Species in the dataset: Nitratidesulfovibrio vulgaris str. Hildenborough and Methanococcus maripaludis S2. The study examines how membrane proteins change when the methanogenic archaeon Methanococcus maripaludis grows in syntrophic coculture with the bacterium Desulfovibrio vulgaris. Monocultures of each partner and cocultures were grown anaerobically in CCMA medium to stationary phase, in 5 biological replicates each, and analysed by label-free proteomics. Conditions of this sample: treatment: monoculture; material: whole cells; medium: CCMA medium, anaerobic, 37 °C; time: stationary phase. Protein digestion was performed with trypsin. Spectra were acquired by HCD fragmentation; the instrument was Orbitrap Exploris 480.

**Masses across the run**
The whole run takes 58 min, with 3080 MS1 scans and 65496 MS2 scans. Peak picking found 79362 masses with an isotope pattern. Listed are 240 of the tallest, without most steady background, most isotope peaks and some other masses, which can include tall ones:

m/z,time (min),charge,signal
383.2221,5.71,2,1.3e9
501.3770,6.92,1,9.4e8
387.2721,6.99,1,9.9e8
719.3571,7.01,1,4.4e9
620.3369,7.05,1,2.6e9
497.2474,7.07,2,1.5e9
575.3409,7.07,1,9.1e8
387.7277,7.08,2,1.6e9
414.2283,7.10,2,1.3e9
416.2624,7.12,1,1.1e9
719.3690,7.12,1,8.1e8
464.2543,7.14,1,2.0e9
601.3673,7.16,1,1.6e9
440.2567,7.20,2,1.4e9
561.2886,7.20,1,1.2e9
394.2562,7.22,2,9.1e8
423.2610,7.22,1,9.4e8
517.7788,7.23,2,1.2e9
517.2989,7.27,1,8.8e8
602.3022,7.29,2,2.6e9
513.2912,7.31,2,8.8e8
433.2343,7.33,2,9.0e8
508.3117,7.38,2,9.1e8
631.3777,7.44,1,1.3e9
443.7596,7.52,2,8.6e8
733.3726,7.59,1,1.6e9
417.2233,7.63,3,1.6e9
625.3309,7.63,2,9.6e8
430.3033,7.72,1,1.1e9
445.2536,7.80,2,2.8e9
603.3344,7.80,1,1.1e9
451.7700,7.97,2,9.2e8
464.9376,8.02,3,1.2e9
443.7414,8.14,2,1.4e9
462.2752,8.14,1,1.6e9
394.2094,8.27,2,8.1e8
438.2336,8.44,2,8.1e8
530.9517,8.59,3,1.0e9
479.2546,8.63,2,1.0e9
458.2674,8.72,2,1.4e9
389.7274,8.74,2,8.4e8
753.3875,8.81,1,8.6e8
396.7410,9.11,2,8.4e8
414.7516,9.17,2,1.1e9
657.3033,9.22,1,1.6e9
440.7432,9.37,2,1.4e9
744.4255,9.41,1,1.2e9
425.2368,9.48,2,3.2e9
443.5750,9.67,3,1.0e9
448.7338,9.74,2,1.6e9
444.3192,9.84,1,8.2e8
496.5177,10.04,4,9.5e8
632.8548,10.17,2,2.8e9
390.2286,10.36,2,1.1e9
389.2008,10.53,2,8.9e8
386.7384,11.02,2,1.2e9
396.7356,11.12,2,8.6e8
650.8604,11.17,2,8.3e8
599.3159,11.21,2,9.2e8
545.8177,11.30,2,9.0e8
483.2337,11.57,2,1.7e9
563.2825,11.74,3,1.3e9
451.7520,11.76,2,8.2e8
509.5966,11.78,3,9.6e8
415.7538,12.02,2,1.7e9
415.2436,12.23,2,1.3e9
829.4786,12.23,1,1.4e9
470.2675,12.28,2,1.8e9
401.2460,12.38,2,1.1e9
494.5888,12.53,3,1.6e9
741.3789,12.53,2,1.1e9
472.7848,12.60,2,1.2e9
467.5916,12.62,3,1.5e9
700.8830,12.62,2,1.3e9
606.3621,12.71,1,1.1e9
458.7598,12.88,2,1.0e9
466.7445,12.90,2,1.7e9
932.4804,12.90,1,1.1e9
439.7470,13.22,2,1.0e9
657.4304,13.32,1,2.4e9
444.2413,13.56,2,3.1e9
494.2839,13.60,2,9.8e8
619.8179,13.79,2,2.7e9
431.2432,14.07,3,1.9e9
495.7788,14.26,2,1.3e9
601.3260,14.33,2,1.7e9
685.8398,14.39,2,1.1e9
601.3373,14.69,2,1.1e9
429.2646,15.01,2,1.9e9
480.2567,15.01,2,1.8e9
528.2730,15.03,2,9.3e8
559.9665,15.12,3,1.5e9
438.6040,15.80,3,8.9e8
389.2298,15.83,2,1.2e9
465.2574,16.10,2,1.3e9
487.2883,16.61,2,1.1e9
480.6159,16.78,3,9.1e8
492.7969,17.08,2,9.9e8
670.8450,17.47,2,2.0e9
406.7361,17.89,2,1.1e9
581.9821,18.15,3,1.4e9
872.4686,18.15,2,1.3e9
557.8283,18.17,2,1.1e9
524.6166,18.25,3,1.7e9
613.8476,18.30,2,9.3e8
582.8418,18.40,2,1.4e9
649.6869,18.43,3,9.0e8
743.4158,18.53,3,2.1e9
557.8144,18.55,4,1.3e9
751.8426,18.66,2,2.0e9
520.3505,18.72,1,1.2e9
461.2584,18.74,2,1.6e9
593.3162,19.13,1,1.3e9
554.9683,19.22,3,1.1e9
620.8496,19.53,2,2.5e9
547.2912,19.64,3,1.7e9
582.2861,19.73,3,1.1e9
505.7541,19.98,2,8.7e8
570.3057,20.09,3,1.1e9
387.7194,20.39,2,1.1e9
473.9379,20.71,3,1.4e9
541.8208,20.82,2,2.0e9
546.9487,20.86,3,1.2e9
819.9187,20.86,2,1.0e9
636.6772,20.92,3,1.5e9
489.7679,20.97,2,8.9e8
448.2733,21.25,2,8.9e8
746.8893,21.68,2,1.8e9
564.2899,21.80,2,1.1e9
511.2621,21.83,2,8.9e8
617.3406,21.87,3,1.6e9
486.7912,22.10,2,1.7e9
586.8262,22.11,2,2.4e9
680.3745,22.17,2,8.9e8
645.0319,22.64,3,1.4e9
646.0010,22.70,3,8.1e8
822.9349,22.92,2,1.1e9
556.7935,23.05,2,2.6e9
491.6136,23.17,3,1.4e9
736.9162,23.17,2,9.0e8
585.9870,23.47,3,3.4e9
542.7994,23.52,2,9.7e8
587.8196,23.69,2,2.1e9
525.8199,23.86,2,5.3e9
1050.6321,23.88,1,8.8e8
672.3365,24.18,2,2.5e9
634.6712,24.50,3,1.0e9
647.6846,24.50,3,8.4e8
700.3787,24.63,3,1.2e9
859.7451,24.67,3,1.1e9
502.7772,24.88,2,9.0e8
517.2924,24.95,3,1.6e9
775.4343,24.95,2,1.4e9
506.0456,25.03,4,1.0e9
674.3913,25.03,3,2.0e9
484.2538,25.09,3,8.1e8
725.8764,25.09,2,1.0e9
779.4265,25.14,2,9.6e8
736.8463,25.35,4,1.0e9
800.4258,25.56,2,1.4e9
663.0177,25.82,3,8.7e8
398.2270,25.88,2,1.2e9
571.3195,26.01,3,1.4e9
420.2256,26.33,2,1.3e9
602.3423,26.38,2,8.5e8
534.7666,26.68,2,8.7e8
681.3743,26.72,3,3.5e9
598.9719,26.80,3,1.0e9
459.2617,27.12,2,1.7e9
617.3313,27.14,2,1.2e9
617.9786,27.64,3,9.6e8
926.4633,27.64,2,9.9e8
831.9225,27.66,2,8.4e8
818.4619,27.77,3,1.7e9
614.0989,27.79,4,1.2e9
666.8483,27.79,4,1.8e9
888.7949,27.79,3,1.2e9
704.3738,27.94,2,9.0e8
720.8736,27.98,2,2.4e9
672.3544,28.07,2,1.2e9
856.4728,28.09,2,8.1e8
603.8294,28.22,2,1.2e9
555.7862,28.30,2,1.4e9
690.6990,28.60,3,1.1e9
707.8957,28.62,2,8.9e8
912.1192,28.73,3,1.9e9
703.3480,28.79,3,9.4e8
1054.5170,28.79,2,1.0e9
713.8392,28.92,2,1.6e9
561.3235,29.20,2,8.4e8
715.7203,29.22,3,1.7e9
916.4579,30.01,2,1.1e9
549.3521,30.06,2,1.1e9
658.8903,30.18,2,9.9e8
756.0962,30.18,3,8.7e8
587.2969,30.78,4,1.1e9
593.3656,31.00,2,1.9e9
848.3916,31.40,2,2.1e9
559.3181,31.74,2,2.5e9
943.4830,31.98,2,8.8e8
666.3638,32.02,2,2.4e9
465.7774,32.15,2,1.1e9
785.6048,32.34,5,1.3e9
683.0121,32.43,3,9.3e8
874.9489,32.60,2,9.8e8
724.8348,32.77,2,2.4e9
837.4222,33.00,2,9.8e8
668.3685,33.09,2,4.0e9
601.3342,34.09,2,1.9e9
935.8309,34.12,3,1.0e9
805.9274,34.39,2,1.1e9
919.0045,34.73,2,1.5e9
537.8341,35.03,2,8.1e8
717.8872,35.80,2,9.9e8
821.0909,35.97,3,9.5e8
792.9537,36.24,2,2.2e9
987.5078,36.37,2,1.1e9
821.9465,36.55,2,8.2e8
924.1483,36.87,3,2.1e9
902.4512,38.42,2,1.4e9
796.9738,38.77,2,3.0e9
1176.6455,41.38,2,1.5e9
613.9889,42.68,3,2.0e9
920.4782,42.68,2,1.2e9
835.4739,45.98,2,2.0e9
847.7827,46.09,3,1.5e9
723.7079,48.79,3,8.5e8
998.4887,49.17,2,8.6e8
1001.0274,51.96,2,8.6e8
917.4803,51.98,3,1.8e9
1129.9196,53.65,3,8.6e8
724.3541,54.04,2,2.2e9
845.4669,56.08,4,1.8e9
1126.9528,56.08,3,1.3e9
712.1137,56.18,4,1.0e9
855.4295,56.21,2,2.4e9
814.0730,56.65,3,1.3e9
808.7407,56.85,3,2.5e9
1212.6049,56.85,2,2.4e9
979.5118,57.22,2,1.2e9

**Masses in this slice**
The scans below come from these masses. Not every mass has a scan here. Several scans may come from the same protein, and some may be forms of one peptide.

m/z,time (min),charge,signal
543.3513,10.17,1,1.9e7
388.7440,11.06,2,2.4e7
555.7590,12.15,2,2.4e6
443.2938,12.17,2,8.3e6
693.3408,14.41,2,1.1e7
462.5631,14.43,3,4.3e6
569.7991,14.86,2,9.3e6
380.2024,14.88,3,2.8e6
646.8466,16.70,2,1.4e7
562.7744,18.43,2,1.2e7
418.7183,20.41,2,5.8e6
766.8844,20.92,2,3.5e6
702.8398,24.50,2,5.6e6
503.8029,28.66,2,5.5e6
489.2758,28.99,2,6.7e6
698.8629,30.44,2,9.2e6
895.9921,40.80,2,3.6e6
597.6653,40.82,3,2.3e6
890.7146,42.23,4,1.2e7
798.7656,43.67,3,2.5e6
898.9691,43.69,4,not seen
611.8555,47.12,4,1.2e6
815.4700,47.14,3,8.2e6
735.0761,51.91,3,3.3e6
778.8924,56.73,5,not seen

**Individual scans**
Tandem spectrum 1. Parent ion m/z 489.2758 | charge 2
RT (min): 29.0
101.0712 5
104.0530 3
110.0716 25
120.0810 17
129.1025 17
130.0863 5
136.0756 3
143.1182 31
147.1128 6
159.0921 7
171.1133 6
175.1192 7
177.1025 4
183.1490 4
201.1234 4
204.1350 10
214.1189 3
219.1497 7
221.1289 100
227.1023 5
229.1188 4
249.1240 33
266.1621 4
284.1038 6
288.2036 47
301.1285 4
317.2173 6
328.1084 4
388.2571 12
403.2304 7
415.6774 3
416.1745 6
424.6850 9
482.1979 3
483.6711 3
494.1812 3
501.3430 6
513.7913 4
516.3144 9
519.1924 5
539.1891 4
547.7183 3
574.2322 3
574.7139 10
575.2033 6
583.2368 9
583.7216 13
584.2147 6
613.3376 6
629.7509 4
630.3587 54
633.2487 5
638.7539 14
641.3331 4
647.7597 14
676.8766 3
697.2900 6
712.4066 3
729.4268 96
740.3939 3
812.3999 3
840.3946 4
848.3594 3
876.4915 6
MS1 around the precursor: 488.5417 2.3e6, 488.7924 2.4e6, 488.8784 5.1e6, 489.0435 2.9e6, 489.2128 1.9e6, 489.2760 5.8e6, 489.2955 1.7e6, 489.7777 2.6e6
Rank 1: TFVNLDIR
Confidence in the match: 0.99
Peak labels:
ion	m/z
imm(F)	120.0810
y1	175.1192
int. LD-28	201.1234
int. VN	214.1189
a2	221.1289
int. LD	229.1188
b2	249.1240
y2	288.2036
y3	403.2304
y4	516.3144
y5-17	613.3376
y5	630.3587
y6-17	712.4066
y6	729.4268
y7	876.4915

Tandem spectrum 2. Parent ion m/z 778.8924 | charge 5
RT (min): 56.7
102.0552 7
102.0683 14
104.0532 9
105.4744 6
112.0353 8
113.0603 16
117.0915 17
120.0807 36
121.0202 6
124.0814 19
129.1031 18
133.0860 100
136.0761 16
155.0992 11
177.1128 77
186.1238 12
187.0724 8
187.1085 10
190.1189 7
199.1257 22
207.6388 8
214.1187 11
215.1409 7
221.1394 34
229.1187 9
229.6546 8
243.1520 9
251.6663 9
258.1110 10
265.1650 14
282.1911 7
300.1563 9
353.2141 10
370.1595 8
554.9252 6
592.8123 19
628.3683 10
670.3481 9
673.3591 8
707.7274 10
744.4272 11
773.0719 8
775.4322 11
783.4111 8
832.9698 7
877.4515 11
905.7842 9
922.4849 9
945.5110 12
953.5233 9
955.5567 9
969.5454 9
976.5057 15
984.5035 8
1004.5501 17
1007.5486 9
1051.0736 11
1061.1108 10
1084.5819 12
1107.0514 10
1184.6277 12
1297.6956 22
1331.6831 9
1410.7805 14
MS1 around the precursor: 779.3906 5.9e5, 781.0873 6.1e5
Rank 1: not identified

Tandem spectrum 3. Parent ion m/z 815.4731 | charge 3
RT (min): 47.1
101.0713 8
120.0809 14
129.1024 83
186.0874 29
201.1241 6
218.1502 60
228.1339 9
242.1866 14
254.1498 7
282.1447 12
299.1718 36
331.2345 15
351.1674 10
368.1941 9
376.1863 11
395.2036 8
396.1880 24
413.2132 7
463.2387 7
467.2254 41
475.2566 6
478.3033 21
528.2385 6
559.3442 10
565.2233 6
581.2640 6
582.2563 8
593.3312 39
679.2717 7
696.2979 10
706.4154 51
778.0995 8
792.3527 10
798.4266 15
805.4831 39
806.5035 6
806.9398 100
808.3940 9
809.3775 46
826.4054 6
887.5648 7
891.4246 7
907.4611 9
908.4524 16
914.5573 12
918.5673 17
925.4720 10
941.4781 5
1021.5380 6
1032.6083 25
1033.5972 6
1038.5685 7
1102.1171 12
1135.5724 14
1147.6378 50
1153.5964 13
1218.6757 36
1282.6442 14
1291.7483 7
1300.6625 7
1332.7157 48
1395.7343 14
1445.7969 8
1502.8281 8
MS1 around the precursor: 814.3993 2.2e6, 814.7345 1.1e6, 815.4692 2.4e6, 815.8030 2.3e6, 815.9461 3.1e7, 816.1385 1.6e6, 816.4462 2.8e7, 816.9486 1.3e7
Rank 1: IKEMDPLNIVYQLSKLPTLTK
Confidence in the match: 0.90
Peak labels:
ion	m/z
imm(Q)	101.0713
y1-18	129.1024
b2	242.1866
y5	559.3442
y8	887.5648
y16^2	914.5573
b8	941.4781
y19^2	1102.1171
y11	1291.7483

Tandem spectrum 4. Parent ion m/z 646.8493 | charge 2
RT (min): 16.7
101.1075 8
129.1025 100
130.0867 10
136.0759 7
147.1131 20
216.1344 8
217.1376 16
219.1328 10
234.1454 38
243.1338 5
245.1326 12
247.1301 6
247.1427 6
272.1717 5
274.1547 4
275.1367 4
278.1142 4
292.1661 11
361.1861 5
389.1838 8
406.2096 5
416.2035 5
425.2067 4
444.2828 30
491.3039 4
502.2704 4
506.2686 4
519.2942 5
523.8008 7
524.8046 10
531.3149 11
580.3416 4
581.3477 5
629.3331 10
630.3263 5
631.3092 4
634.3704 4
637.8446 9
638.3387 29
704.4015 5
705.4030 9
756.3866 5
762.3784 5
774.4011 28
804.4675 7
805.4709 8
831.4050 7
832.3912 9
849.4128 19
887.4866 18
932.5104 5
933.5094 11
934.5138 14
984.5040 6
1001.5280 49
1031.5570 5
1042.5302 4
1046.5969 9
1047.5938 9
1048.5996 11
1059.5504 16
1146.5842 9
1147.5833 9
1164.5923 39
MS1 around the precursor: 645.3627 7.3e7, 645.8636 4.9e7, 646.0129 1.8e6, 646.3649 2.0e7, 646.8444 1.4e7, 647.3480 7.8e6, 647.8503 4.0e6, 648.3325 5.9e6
Rank 1: KYNLENSPLSK
Confidence in the match: 0.99
Peak labels:
ion	m/z
a1	101.1075
y1-18	129.1025
y1-17	130.0867
imm(Y)	136.0759
y1	147.1131
y2-18	216.1344
y2	234.1454
int. LE	243.1338
b2-18	274.1547
b2-17	275.1367
int. YN	278.1142
b2	292.1661
b3-17	389.1838
b3	406.2096
b7-18^2	416.2035
b7^2	425.2067
y4	444.2828
b4-17	502.2704
b4	519.2942
y5	531.3149
b5-18	630.3263
b5-17	631.3092
parent-18^2	637.8446
parent-17^2	638.3387
y7-18	756.3866
b6	762.3784
y7	774.4011
b7-18	831.4050
b7-17	832.3912
b7	849.4128
y8	887.4866
y9-17	984.5040
y9	1001.5280
a9	1031.5570
b9-17	1042.5302
b9	1059.5504
b10	1146.5842
b10 M+1	1147.5833
y10	1164.5923

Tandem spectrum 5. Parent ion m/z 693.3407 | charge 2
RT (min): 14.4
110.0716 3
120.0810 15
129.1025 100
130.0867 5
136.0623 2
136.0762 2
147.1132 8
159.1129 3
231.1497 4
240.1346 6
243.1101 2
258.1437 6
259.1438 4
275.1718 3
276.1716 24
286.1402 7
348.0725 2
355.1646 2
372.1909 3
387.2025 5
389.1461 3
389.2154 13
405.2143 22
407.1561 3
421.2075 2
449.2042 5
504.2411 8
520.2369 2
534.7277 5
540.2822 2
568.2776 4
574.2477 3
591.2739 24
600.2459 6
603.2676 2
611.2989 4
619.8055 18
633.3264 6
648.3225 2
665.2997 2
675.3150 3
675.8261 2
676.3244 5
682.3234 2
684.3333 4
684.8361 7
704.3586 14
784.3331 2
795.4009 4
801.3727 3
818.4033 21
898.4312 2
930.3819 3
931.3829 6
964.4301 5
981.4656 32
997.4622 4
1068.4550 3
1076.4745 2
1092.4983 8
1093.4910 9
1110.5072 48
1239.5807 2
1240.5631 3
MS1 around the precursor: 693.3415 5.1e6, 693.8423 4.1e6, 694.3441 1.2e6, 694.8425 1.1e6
Rank 1: FKEYNLSDNQK
Confidence in the match: 0.99
Peak labels:
ion	m/z
imm(F)	120.0810
y1-18	129.1025
y1-17	130.0867
imm(Y)	136.0762
y1	147.1132
int. NQ	243.1101
y2-17	258.1437
b2-17	259.1438
y2	275.1718
b2	276.1716
y3-17	372.1909
b3-18	387.2025
int. EYN-18	389.1461
y3	389.2154
b3	405.2143
int. EYN	407.1561
int. KEY	421.2075
y4	504.2411
a4	540.2822
b4	568.2776
y5-17	574.2477
y5	591.2739
y10^2	619.8055
b5-17	665.2997
b5	682.3234
parent-18^2	684.3333
parent-18^2 M+1	684.8361
y6	704.3586
b6	795.4009
y7-17	801.3727
y7	818.4033
y8-17	964.4301
y8	981.4656
b8	997.4622
y9-18	1092.4983
b9-18	1093.4910
y9	1110.5072

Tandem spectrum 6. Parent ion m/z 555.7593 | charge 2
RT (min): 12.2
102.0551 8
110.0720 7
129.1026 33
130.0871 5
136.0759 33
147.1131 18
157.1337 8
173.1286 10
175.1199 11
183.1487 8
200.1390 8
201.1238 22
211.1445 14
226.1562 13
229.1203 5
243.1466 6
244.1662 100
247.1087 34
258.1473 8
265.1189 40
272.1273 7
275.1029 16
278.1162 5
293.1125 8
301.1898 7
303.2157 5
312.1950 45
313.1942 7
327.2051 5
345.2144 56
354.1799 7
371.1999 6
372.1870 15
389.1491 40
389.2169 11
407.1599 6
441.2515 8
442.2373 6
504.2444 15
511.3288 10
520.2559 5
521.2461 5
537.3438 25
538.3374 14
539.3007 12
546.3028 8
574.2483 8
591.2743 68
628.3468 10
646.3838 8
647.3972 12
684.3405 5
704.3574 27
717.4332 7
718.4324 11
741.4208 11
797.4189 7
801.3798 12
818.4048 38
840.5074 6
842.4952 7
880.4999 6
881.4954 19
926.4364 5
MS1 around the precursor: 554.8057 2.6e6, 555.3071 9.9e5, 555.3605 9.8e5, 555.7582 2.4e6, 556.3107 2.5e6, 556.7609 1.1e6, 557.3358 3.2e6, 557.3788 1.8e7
Compared with scan 5, this peptide measures about 275.16 Da lighter. The peaks in common include scan 5's y1, y3, y4, y5, y6 and y7. Moved by the same mass: that scan's b4 to 293.1125 (b2 here), b5 to 407.1599 (b3 here).
Rank 1: EYNLSDNQK
Confidence in the match: 0.99
Peak labels:
ion	m/z
a1	102.0551
y1-18	129.1026
y1-17	130.0871
imm(Y)	136.0759
y1	147.1131
y2-17	258.1473
a2	265.1189
b2-18	275.1029
b2	293.1125
y3-17	372.1870
b3-18	389.1491
y3	389.2169
b3	407.1599
y4	504.2444
y5-17	574.2483
y5	591.2743
y6	704.3574
y7-17	801.3798
y7	818.4048

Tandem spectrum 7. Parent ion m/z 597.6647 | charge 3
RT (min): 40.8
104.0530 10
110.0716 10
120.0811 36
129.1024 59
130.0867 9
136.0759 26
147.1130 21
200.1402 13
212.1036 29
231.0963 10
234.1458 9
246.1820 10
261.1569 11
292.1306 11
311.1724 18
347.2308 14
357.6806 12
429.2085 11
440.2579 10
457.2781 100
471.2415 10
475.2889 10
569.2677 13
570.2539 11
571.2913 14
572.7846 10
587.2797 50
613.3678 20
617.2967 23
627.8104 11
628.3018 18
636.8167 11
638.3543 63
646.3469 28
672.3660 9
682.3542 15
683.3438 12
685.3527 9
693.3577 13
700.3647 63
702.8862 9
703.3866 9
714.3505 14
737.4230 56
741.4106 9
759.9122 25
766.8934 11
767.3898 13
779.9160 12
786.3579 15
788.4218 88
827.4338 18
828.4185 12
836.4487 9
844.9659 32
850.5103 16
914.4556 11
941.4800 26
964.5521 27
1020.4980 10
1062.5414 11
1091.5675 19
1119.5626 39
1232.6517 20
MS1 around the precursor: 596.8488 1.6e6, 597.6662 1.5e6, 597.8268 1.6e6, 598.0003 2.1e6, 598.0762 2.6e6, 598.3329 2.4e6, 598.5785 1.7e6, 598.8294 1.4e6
Rank 1: IKEMDPLNIVYQLSK
Confidence in the match: 0.99
Peak labels:
ion	m/z
imm(M)	104.0530
y1-18	129.1024
y1-17	130.0867
imm(Y)	136.0759
y1	147.1130
y2	234.1458
y3	347.2308
b6^2	357.6806
y4-18	457.2781
b8^2	471.2415
y4	475.2889
b5	617.2967
y5	638.3543
b6	714.3505
y6	737.4230
y13-17^2	766.8934
y13-17^2 M+1	767.3898
b7	827.4338
y7	850.5103
b8	941.4800
y8	964.5521
Looks chimeric with: DGKQSAIIGNILRDMYGVPNVK (4+), giving y2 246.1820, b4 429.2085, b6 587.2797, y6 613.3678, b7 700.3647

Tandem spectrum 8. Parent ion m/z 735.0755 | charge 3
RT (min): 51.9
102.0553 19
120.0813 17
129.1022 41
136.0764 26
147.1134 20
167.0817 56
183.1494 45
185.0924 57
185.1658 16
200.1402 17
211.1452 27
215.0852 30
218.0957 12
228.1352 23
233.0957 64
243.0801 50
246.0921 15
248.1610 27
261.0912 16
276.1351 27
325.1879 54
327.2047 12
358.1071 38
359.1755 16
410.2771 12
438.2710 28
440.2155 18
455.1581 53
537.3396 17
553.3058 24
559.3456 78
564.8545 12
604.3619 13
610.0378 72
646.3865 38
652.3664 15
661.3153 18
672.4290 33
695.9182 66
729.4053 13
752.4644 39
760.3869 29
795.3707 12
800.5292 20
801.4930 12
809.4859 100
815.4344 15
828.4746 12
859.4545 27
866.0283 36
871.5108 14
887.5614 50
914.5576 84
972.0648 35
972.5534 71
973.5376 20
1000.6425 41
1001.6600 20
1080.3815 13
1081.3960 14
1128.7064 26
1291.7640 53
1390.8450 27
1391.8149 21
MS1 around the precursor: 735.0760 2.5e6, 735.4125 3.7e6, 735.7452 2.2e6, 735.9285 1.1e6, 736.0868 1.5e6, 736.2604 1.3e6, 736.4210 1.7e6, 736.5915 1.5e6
Relative to scan 3, the neutral mass is about 241.19 Da lighter. The peaks in common include scan 3's y5, y8, y11 and y16^2.
Rank 1: EMDPLNIVYQLSKLPTLTK
Confidence in the match: 0.99
Peak labels:
ion	m/z
a1	102.0553
y1-18	129.1022
imm(Y)	136.0764
y1	147.1134
int. PL-28	183.1494
int. LN-28	200.1402
int. PL	211.1452
int. LN	228.1352
a2	233.0957
b2-18	243.0801
y2	248.1610
b2	261.0912
int. PLN	325.1879
int. NIV	327.2047
b3-18	358.1071
int. PLNI	438.2710
int. DPLN	440.2155
b4-18	455.1581
int. PLNIV	537.3396
y5	559.3456
y10^2	564.8545
y16^3	610.0378
y11^2	646.3865
y6	672.4290
y12^2	695.9182
parent-17^3	729.4053
y13^2	752.4644
b7-18	795.3707
y7	800.5292
y14^2	809.4859
y15^2	866.0283
y8	887.5614
y16^2	914.5576
y17^2	972.0648
y9	1000.6425
y10	1128.7064
y11	1291.7640
y12	1390.8450

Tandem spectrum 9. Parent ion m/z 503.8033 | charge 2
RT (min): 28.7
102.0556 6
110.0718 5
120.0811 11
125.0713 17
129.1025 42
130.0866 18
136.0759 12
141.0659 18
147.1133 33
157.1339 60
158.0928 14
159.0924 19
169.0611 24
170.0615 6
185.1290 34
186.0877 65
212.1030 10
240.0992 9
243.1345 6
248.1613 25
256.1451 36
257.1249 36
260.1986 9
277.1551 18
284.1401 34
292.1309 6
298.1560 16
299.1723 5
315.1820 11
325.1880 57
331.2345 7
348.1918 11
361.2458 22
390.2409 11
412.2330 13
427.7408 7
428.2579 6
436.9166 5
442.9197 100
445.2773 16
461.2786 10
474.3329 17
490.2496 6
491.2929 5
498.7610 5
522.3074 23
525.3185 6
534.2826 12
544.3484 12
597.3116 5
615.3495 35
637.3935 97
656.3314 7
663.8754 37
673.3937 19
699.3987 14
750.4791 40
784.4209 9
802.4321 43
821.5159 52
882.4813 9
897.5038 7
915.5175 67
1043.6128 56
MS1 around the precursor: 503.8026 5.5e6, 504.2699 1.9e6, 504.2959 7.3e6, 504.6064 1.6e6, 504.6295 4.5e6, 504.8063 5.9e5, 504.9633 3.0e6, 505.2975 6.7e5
Rank 1: ANAIYLLTK
Confidence in the match: 0.99
Peak labels:
ion	m/z
y1-18	129.1025
y1-17	130.0866
imm(Y)	136.0759
y1	147.1133
a2	158.0928
b2-17	169.0611
b2	186.0877
b3-17	240.0992
y2	248.1613
b3	257.1249
int. NAI	299.1723
int. AIY	348.1918
y3	361.2458
int. IYL	390.2409
int. AIYL	461.2786
y4	474.3329
y5	637.3935
y6	750.4791
y7	821.5159
Looks chimeric with: IAPWKIEEVNALK (3+), giving b2 185.1290, y2 260.1986, y3 331.2345, y4 445.2773, y5 544.3484, y6 673.3937, y7 802.4321, y8 915.5175, y9 1043.6128

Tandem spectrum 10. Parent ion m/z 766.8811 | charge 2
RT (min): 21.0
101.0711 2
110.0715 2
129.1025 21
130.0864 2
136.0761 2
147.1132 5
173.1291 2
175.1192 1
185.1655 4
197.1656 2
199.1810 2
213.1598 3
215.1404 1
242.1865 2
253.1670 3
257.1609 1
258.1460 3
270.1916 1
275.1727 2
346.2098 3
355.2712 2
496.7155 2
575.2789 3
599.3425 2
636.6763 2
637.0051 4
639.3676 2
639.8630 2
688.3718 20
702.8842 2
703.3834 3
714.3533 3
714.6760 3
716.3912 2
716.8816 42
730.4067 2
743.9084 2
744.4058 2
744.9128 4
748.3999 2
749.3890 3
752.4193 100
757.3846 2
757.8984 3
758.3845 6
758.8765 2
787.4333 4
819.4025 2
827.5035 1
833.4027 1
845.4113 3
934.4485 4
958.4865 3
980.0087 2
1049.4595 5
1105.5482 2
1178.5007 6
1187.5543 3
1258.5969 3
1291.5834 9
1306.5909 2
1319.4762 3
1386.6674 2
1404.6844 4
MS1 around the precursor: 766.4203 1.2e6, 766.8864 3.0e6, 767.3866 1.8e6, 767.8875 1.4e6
Rank 1: KLLEDDMINDAQK
Confidence in the match: 0.65
Other contenders: KLLEDDMLNDAQK [0.25]
These differ only by I and L, which have the same mass.
Peak labels (top candidate):
ion	m/z
imm(Q)	101.0711
y1-18	129.1025
y1-17	130.0864
y1	147.1132
b2	242.1865
y2-18	257.1609
y2-17	258.1460
y2	275.1727
y3	346.2098
b3	355.2712
y5	575.2789
b5	599.3425
y6	688.3718
parent-17^2	758.3845
y7	819.4025
b7	845.4113
b8	958.4865
y9	1049.4595
y10	1178.5007
b10	1187.5543
b11	1258.5969
y11	1291.5834
b12	1386.6674
y12	1404.6844

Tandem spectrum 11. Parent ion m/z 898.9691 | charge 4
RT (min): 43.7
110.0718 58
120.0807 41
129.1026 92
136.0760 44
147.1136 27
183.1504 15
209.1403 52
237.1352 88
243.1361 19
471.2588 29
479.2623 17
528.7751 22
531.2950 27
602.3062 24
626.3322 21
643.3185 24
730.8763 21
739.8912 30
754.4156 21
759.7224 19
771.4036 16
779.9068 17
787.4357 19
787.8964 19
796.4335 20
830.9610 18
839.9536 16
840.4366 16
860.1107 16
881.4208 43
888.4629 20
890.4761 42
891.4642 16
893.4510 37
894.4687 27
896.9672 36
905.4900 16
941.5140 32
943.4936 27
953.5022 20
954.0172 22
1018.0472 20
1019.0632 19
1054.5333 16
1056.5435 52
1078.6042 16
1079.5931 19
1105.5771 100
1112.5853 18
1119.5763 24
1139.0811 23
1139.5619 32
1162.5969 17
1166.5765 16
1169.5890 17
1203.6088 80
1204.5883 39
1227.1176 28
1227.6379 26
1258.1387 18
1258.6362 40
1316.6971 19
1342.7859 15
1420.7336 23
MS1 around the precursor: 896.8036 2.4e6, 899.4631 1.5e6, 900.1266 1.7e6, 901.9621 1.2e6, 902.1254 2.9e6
Rank 1: HVIEFKPLNPSESISNLENQIFNGLKGFYEK via the M+1 peak
Confidence in the match: 0.90
Peak labels:
ion	m/z
imm(H)	110.0718
imm(F)	120.0807
y1-18	129.1026
imm(Y)	136.0760
y1	147.1136
a2	209.1403
b2	237.1352
int. IE	243.1361
y8^2	471.2588
b4	479.2623
b14^3	531.2950
b5	626.3322
y5	643.3185
b13-18^2	730.8763
b13^2	739.8912
b6	754.4156
b20^3	759.7224
y6	771.4036
b14-18^2	787.4357
b14^2	796.4335
b15^2	839.9536
b16-17^2	888.4629
y15-18^2	891.4642
parent-17^4	894.4687
b16^2	896.9672
y8	941.5140
b17^2	953.5022
b18^2	1018.0472
b9	1078.6042
b20^2	1139.0811

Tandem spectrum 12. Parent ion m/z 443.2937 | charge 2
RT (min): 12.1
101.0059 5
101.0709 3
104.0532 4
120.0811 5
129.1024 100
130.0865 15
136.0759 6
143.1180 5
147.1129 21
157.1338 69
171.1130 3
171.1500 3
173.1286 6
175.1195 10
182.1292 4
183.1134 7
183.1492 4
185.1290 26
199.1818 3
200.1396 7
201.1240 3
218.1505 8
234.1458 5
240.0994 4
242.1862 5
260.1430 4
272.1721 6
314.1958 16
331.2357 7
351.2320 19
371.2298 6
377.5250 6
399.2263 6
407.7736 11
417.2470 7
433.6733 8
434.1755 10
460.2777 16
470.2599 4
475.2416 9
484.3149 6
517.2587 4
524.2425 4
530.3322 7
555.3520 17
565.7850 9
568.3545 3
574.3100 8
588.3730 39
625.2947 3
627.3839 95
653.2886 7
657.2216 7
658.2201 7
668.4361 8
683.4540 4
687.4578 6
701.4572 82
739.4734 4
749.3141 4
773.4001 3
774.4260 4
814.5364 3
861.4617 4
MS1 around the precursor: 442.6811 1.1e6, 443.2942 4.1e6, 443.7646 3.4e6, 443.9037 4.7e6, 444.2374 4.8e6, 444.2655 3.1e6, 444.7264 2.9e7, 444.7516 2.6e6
Rank 1: AIIKEIAK
Confidence in the match: 0.75
Other contenders: AILKEIAK [0.25]
These differ only by I and L, which have the same mass.
Peak labels (top candidate):
ion	m/z
y1-18	129.1024
y1-17	130.0865
y1	147.1129
a2	157.1338
b2	185.1290
y2-18	200.1396
y2-17	201.1240
y2	218.1505
int. IK	242.1862
y3	331.2357
y6^2	351.2320
int. IKE	371.2298
y7^2	407.7736
y4	460.2777
int. IIKE	484.3149
b5	555.3520
y5	588.3730
b6	668.4361
y6	701.4572
b7	739.4734
y7	814.5364

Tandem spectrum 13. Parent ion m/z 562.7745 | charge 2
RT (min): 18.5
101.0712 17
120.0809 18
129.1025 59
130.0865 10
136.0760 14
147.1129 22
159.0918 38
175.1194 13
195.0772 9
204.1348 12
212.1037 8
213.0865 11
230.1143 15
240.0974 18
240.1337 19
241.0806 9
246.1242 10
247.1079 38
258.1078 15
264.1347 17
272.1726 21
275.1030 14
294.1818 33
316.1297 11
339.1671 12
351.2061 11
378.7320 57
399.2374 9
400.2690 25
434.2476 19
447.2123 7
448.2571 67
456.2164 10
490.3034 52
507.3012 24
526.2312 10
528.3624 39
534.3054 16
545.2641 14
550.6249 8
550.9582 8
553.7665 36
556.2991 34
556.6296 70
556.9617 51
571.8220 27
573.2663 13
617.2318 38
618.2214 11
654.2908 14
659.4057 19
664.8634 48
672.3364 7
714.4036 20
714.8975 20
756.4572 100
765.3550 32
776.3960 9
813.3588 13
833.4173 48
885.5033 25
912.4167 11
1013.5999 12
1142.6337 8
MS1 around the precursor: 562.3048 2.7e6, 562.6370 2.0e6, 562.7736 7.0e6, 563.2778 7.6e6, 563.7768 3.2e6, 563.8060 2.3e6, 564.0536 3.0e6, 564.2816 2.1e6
Rank 1: QYGGNDPVFK
Confidence in the match: 0.99
Peak labels:
ion	m/z
a1	101.0712
imm(F)	120.0809
y1-18	129.1025
y1-17	130.0865
imm(Y)	136.0760
y1	147.1129
a2	264.1347
b2-17	275.1030
y2	294.1818
y4	490.3034
parent-18^2	553.7665
b6-18	617.2318
b6-17	618.2214
y7	776.3960
b8-18	813.3588
y8	833.4173

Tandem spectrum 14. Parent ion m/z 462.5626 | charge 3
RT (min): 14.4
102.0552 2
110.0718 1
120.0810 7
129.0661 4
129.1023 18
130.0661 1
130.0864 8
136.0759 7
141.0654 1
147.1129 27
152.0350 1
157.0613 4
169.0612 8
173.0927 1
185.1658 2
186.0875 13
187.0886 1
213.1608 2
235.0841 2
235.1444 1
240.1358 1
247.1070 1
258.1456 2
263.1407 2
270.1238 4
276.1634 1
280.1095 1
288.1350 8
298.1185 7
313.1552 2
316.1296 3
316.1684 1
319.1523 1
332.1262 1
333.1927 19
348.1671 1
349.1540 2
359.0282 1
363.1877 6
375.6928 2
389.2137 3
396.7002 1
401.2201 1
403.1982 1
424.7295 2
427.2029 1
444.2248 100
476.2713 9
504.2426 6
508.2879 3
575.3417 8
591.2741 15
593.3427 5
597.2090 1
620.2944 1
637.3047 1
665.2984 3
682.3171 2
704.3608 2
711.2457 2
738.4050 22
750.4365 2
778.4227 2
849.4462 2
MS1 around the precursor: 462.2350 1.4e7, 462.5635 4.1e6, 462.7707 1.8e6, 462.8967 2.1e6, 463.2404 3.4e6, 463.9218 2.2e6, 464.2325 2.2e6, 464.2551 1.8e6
Same neutral mass as scan 5, in a different charge state and at about the same time. Shared peaks include scan 5's b5, y1, y3, y4, y5 and y6.
Rank 1: FKEYNLSDNQK
Confidence in the match: 0.99
Peak labels:
ion	m/z
imm(E)	102.0552
imm(F)	120.0810
y1-18	129.1023
y1-17	130.0864
imm(Y)	136.0759
y1	147.1129
y2-17	258.1456
y3	389.2137
y4	504.2426
y5	591.2741
b10^2	620.2944
b5-17	665.2984
b5	682.3171
y6	704.3608
Looks chimeric with: GQYVLSEK (2+), giving b2 186.0875, b3 349.1540, y3 363.1877, y4 476.2713, y5 575.3417, y6 738.4050

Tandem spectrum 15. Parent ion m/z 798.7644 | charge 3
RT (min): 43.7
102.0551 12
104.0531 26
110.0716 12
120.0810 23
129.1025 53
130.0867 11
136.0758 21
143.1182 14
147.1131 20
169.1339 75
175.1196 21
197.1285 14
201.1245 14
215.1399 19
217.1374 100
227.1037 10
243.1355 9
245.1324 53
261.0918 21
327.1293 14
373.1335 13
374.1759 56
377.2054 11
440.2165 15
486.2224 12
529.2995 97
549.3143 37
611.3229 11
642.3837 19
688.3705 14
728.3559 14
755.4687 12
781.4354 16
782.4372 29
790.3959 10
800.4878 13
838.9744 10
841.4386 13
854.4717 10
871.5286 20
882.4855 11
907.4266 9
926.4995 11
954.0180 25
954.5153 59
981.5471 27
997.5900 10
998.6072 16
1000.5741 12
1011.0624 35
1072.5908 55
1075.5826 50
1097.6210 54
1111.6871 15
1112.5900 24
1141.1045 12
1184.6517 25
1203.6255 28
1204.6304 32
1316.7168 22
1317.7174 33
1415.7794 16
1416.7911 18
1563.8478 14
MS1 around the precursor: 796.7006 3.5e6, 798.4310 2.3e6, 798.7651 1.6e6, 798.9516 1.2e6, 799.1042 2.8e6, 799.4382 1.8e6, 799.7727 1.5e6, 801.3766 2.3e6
Rank 1: LMEIGSSLFVIMPEKLEVTEK via the M+1 peak
Confidence in the match: 0.80
Other contenders: LMEIGSSLFVLMPEKLEVTEK via the M+1 peak [0.10]
These differ only by I and L, which have the same mass.
Peak labels (top candidate):
ion	m/z
imm(E)	102.0551
imm(M)	104.0531
imm(F)	120.0810
y1-18	129.1025
y1-17	130.0867
y1	147.1131
a2	217.1374
b2	245.1324
b3	374.1759
y3	377.2054
y17^2	954.0180
y17^2 M+1	954.5153
y9	1072.5908
y10	1203.6255
y10 M+1	1204.6304
y11	1316.7168
y11 M+1	1317.7174
y12	1415.7794
y12 M+1	1416.7911

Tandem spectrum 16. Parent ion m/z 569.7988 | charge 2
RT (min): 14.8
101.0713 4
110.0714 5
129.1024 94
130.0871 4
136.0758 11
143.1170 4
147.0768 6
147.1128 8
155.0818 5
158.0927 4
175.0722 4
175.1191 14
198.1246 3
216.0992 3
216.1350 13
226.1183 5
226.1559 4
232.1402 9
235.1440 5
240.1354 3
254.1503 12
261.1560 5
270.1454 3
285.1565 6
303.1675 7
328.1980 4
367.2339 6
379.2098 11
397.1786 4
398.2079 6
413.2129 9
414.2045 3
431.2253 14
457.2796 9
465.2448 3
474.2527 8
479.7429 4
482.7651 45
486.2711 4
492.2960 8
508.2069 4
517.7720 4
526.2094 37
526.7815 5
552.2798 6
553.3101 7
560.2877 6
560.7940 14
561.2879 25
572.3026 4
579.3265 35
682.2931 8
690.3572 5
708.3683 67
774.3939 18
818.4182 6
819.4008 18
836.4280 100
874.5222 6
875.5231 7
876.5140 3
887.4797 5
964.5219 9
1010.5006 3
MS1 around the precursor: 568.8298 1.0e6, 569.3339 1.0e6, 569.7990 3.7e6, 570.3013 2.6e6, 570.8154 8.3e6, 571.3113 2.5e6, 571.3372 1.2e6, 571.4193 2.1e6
Rank 1: SSKQESLFGR
Confidence in the match: 0.99
Peak labels:
ion	m/z
imm(Q)	101.0713
a2	147.0768
y1-17	158.0927
b2	175.0722
y1	175.1191
int. SK-18	198.1246
int. SK	216.1350
y2	232.1402
b3-18	285.1565
b3	303.1675
y3	379.2098
b4-18	413.2129
b4	431.2253
y8-17^2	474.2527
y8^2	482.7651
y4	492.2960
y9-17^2	517.7720
parent-18^2	560.7940
parent-17^2	561.2879
y5	579.3265
y6-18	690.3572
y6	708.3683
y7-18	818.4182
y7-17	819.4008
y7	836.4280
y8	964.5219

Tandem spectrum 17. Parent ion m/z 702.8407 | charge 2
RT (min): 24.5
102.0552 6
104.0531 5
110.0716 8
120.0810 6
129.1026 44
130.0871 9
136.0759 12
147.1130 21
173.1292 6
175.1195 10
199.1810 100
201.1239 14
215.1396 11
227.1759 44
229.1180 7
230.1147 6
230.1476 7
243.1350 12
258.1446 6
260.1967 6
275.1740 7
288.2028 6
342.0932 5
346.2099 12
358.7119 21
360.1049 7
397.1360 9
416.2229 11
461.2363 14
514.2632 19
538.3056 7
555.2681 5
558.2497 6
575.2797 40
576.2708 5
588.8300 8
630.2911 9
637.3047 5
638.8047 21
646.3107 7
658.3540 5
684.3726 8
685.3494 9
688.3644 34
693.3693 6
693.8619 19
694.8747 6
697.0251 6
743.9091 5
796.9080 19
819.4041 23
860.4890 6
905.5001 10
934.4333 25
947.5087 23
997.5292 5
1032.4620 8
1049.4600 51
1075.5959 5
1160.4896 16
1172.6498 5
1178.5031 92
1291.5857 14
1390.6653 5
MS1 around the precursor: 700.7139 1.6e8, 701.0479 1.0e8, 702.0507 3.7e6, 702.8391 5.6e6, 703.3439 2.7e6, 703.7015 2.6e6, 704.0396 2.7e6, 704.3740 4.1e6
Rank 1: LLEDDMINDAQK
Confidence in the match: 0.75
Other contenders: LLEDDMLNDAQK [0.25]
These differ only by I and L, which have the same mass.
Peak labels (top candidate):
ion	m/z
imm(E)	102.0552
imm(M)	104.0531
y1-18	129.1026
y1-17	130.0871
y1	147.1130
a2	199.1810
int. LE-28	215.1396
b2	227.1759
int. LE	243.1350
y2-17	258.1446
y2	275.1740
int. EDD-18	342.0932
y3	346.2099
int. EDD	360.1049
y4	461.2363
y5-17	558.2497
y5	575.2797
y6	688.3644
y7	819.4041
y8	934.4333
y9	1049.4600
y10-18	1160.4896
y10	1178.5031
y11	1291.5857

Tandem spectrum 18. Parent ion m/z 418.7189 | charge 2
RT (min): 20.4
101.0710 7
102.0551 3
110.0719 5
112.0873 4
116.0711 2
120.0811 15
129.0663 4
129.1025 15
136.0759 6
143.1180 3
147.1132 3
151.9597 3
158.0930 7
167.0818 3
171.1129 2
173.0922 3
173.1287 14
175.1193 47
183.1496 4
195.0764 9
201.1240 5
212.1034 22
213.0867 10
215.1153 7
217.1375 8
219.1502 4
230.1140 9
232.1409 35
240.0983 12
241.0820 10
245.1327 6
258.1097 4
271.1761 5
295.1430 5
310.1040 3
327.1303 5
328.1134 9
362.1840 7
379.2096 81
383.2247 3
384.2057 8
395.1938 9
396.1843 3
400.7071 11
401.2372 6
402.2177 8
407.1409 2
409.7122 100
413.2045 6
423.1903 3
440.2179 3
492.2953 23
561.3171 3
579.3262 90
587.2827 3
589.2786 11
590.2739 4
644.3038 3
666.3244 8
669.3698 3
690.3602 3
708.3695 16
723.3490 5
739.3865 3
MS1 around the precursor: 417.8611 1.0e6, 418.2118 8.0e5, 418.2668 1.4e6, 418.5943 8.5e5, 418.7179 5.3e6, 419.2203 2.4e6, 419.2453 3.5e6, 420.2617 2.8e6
Compared with scan 16, this peptide measures about 302.16 Da lighter. Shared peaks include that scan's y1, y2, y3, y4, y5 and y6.
Rank 1: QESLFGR
Confidence in the match: 0.99
Peak labels:
ion	m/z
a1	101.0710
imm(E)	102.0551
imm(R-17)	112.0873
imm(F)	120.0811
y1-17	158.0930
int. SL-28	173.1287
y1	175.1193
int. SL	201.1240
y2-17	215.1153
a2	230.1140
y2	232.1409
b2-18	240.0983
b2-17	241.0820
b2	258.1097
b3-18	327.1303
b3-17	328.1134
y3-17	362.1840
y3	379.2096
parent-18^2	409.7122
b4-18	440.2179
y4	492.2953
y5-18	561.3171
y5	579.3262
b5-18	587.2827
b6-18	644.3038
y6-18	690.3602
y6	708.3695

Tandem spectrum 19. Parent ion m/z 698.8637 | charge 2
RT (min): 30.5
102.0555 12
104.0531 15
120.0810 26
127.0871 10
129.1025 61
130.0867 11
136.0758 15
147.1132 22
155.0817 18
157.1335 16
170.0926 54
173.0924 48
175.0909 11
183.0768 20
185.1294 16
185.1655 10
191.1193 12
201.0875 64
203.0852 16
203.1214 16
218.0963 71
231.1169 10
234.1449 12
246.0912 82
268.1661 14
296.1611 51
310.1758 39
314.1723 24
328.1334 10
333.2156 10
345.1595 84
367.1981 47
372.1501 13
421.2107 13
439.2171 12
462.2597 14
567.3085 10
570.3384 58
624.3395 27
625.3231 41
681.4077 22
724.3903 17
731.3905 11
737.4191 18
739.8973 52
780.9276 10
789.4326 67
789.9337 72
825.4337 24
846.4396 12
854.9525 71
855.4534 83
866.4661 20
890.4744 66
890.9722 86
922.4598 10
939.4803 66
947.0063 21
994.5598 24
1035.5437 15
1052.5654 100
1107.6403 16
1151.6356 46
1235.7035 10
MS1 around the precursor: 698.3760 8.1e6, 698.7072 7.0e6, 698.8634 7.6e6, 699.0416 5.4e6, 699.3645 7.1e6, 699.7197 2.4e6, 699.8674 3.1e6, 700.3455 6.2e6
Rank 1: NMVLNTVYEVSK
Confidence in the match: 0.99
Peak labels:
ion	m/z
imm(E)	102.0555
imm(M)	104.0531
y1-18	129.1025
y1-17	130.0867
imm(Y)	136.0758
y1	147.1132
a2	218.0963
y2	234.1449
b2	246.0912
b3-17	328.1334
y3	333.2156
b3	345.1595
y4	462.2597
y10-18^2	567.3085
y5	625.3231
y6	724.3903
y7	825.4337
y8-17	922.4598
y8	939.4803
y9-17	1035.5437
y9	1052.5654
y10	1151.6356
Looks chimeric with: EALAMVNEQLKEIGKEYK (3+), giving b2 201.0875, y2 310.1758, b3 314.1723, y3 439.2171, y5 624.3395, y6 737.4191, y7 866.4661, y8 994.5598, y9 1107.6403, y10 1235.7035

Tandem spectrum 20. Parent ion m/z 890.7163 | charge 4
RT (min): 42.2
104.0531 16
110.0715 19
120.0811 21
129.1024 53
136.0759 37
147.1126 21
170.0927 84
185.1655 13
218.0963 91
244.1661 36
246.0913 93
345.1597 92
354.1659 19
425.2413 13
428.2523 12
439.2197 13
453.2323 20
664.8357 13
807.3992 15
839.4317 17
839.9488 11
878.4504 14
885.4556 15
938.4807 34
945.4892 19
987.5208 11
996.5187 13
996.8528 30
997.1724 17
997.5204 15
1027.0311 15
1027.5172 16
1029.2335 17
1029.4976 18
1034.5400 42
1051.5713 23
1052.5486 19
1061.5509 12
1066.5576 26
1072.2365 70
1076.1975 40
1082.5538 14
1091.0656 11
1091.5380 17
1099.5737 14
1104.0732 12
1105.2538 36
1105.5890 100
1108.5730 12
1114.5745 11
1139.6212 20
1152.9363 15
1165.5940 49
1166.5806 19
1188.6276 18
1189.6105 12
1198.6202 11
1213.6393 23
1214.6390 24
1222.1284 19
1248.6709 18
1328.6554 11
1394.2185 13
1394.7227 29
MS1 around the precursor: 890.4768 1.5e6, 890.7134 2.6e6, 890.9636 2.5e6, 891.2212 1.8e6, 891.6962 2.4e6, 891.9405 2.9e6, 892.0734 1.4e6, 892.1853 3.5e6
Rank 1: NMVLNTVYEVSKKYPDVLYNHISGLELYEK via the M+1 peak
Confidence in the match: 0.95
Peak labels:
ion	m/z
imm(M)	104.0531
imm(H)	110.0715
y1-18	129.1024
imm(Y)	136.0759
y1	147.1126
a2	218.0963
b2	246.0913
b3	345.1597
int. PDVL	425.2413
int. VLNT	428.2523
y3	439.2197
y8	938.4807
y16^2	945.4892
y25^3	996.5187
y25^3 M+1	996.8528
y26^3	1034.5400
y9	1051.5713
y27^3	1072.2365
y18-17^2	1082.5538
y18^2	1091.0656
y28^3	1105.2538
y28^3 M+1	1105.5890
y10	1188.6276
y20^2	1198.6202
y23^2	1394.2185
y23^2 M+1	1394.7227

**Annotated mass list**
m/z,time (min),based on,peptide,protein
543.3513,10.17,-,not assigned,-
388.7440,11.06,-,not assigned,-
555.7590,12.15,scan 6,EYNLSDNQK,Uncharacterized protein (Q6LYV4)
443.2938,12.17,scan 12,AIIKEIAK (I or L uncertain),Uncharacterized protein (Q6LYV4)
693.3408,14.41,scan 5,FKEYNLSDNQK,Uncharacterized protein (Q6LYV4)
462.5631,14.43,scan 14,FKEYNLSDNQK,Uncharacterized protein (Q6LYV4)
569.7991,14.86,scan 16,SSKQESLFGR,Uncharacterized protein (Q6LYV4)
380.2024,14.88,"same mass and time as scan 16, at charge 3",SSKQESLFGR,Uncharacterized protein (Q6LYV4)
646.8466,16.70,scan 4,KYNLENSPLSK,Uncharacterized protein (Q6LYV4)
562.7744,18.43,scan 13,QYGGNDPVFK,Uncharacterized protein (Q6LYV4)
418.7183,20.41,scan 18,QESLFGR,Uncharacterized protein (Q6LYV4)
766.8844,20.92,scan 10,KLLEDDMINDAQK (I or L uncertain),Uncharacterized protein (Q6LYV4)
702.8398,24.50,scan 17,LLEDDMINDAQK (I or L uncertain),Uncharacterized protein (Q6LYV4)
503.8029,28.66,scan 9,ANAIYLLTK,Uncharacterized protein (Q6LYV4)
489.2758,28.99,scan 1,TFVNLDIR,Uncharacterized protein (Q6LYV4)
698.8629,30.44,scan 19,NMVLNTVYEVSK,Uncharacterized protein (Q6LYV4)
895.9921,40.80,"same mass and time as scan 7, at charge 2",IKEMDPLNIVYQLSK,Uncharacterized protein (Q6LYV4)
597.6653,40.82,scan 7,IKEMDPLNIVYQLSK,Uncharacterized protein (Q6LYV4)
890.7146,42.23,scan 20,NMVLNTVYEVSKKYPDVLYNHISGLELYEK via the M+1 peak,Uncharacterized protein (Q6LYV4)
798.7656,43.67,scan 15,LMEIGSSLFVIMPEKLEVTEK via the M+1 peak (I or L uncertain),Uncharacterized protein (Q6LYV4)
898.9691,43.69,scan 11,HVIEFKPLNPSESISNLENQIFNGLKGFYEK via the M+1 peak,Gamma-glutamyl:cysteine ligase YbdK (ATP-grasp superfamily) (Q6M035)
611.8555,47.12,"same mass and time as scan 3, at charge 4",IKEMDPLNIVYQLSKLPTLTK,Uncharacterized protein (Q6LYV4)
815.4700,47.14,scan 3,IKEMDPLNIVYQLSKLPTLTK,Uncharacterized protein (Q6LYV4)
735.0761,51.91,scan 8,EMDPLNIVYQLSKLPTLTK,Uncharacterized protein (Q6LYV4)
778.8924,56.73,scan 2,not assigned,-

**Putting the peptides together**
- Scans 1, 3, 4, 5, 6, 7, 8, 9, 10, 12, 13, 14, 15, 16, 17, 18, 19 and 20: 17 peptides of Uncharacterized protein (MMP0883, Q6LYV4). These scans cover residues 15-27, 52-60, 119-126, 139-149, 161-191, 217-237 and 261-319 of its 321 residues.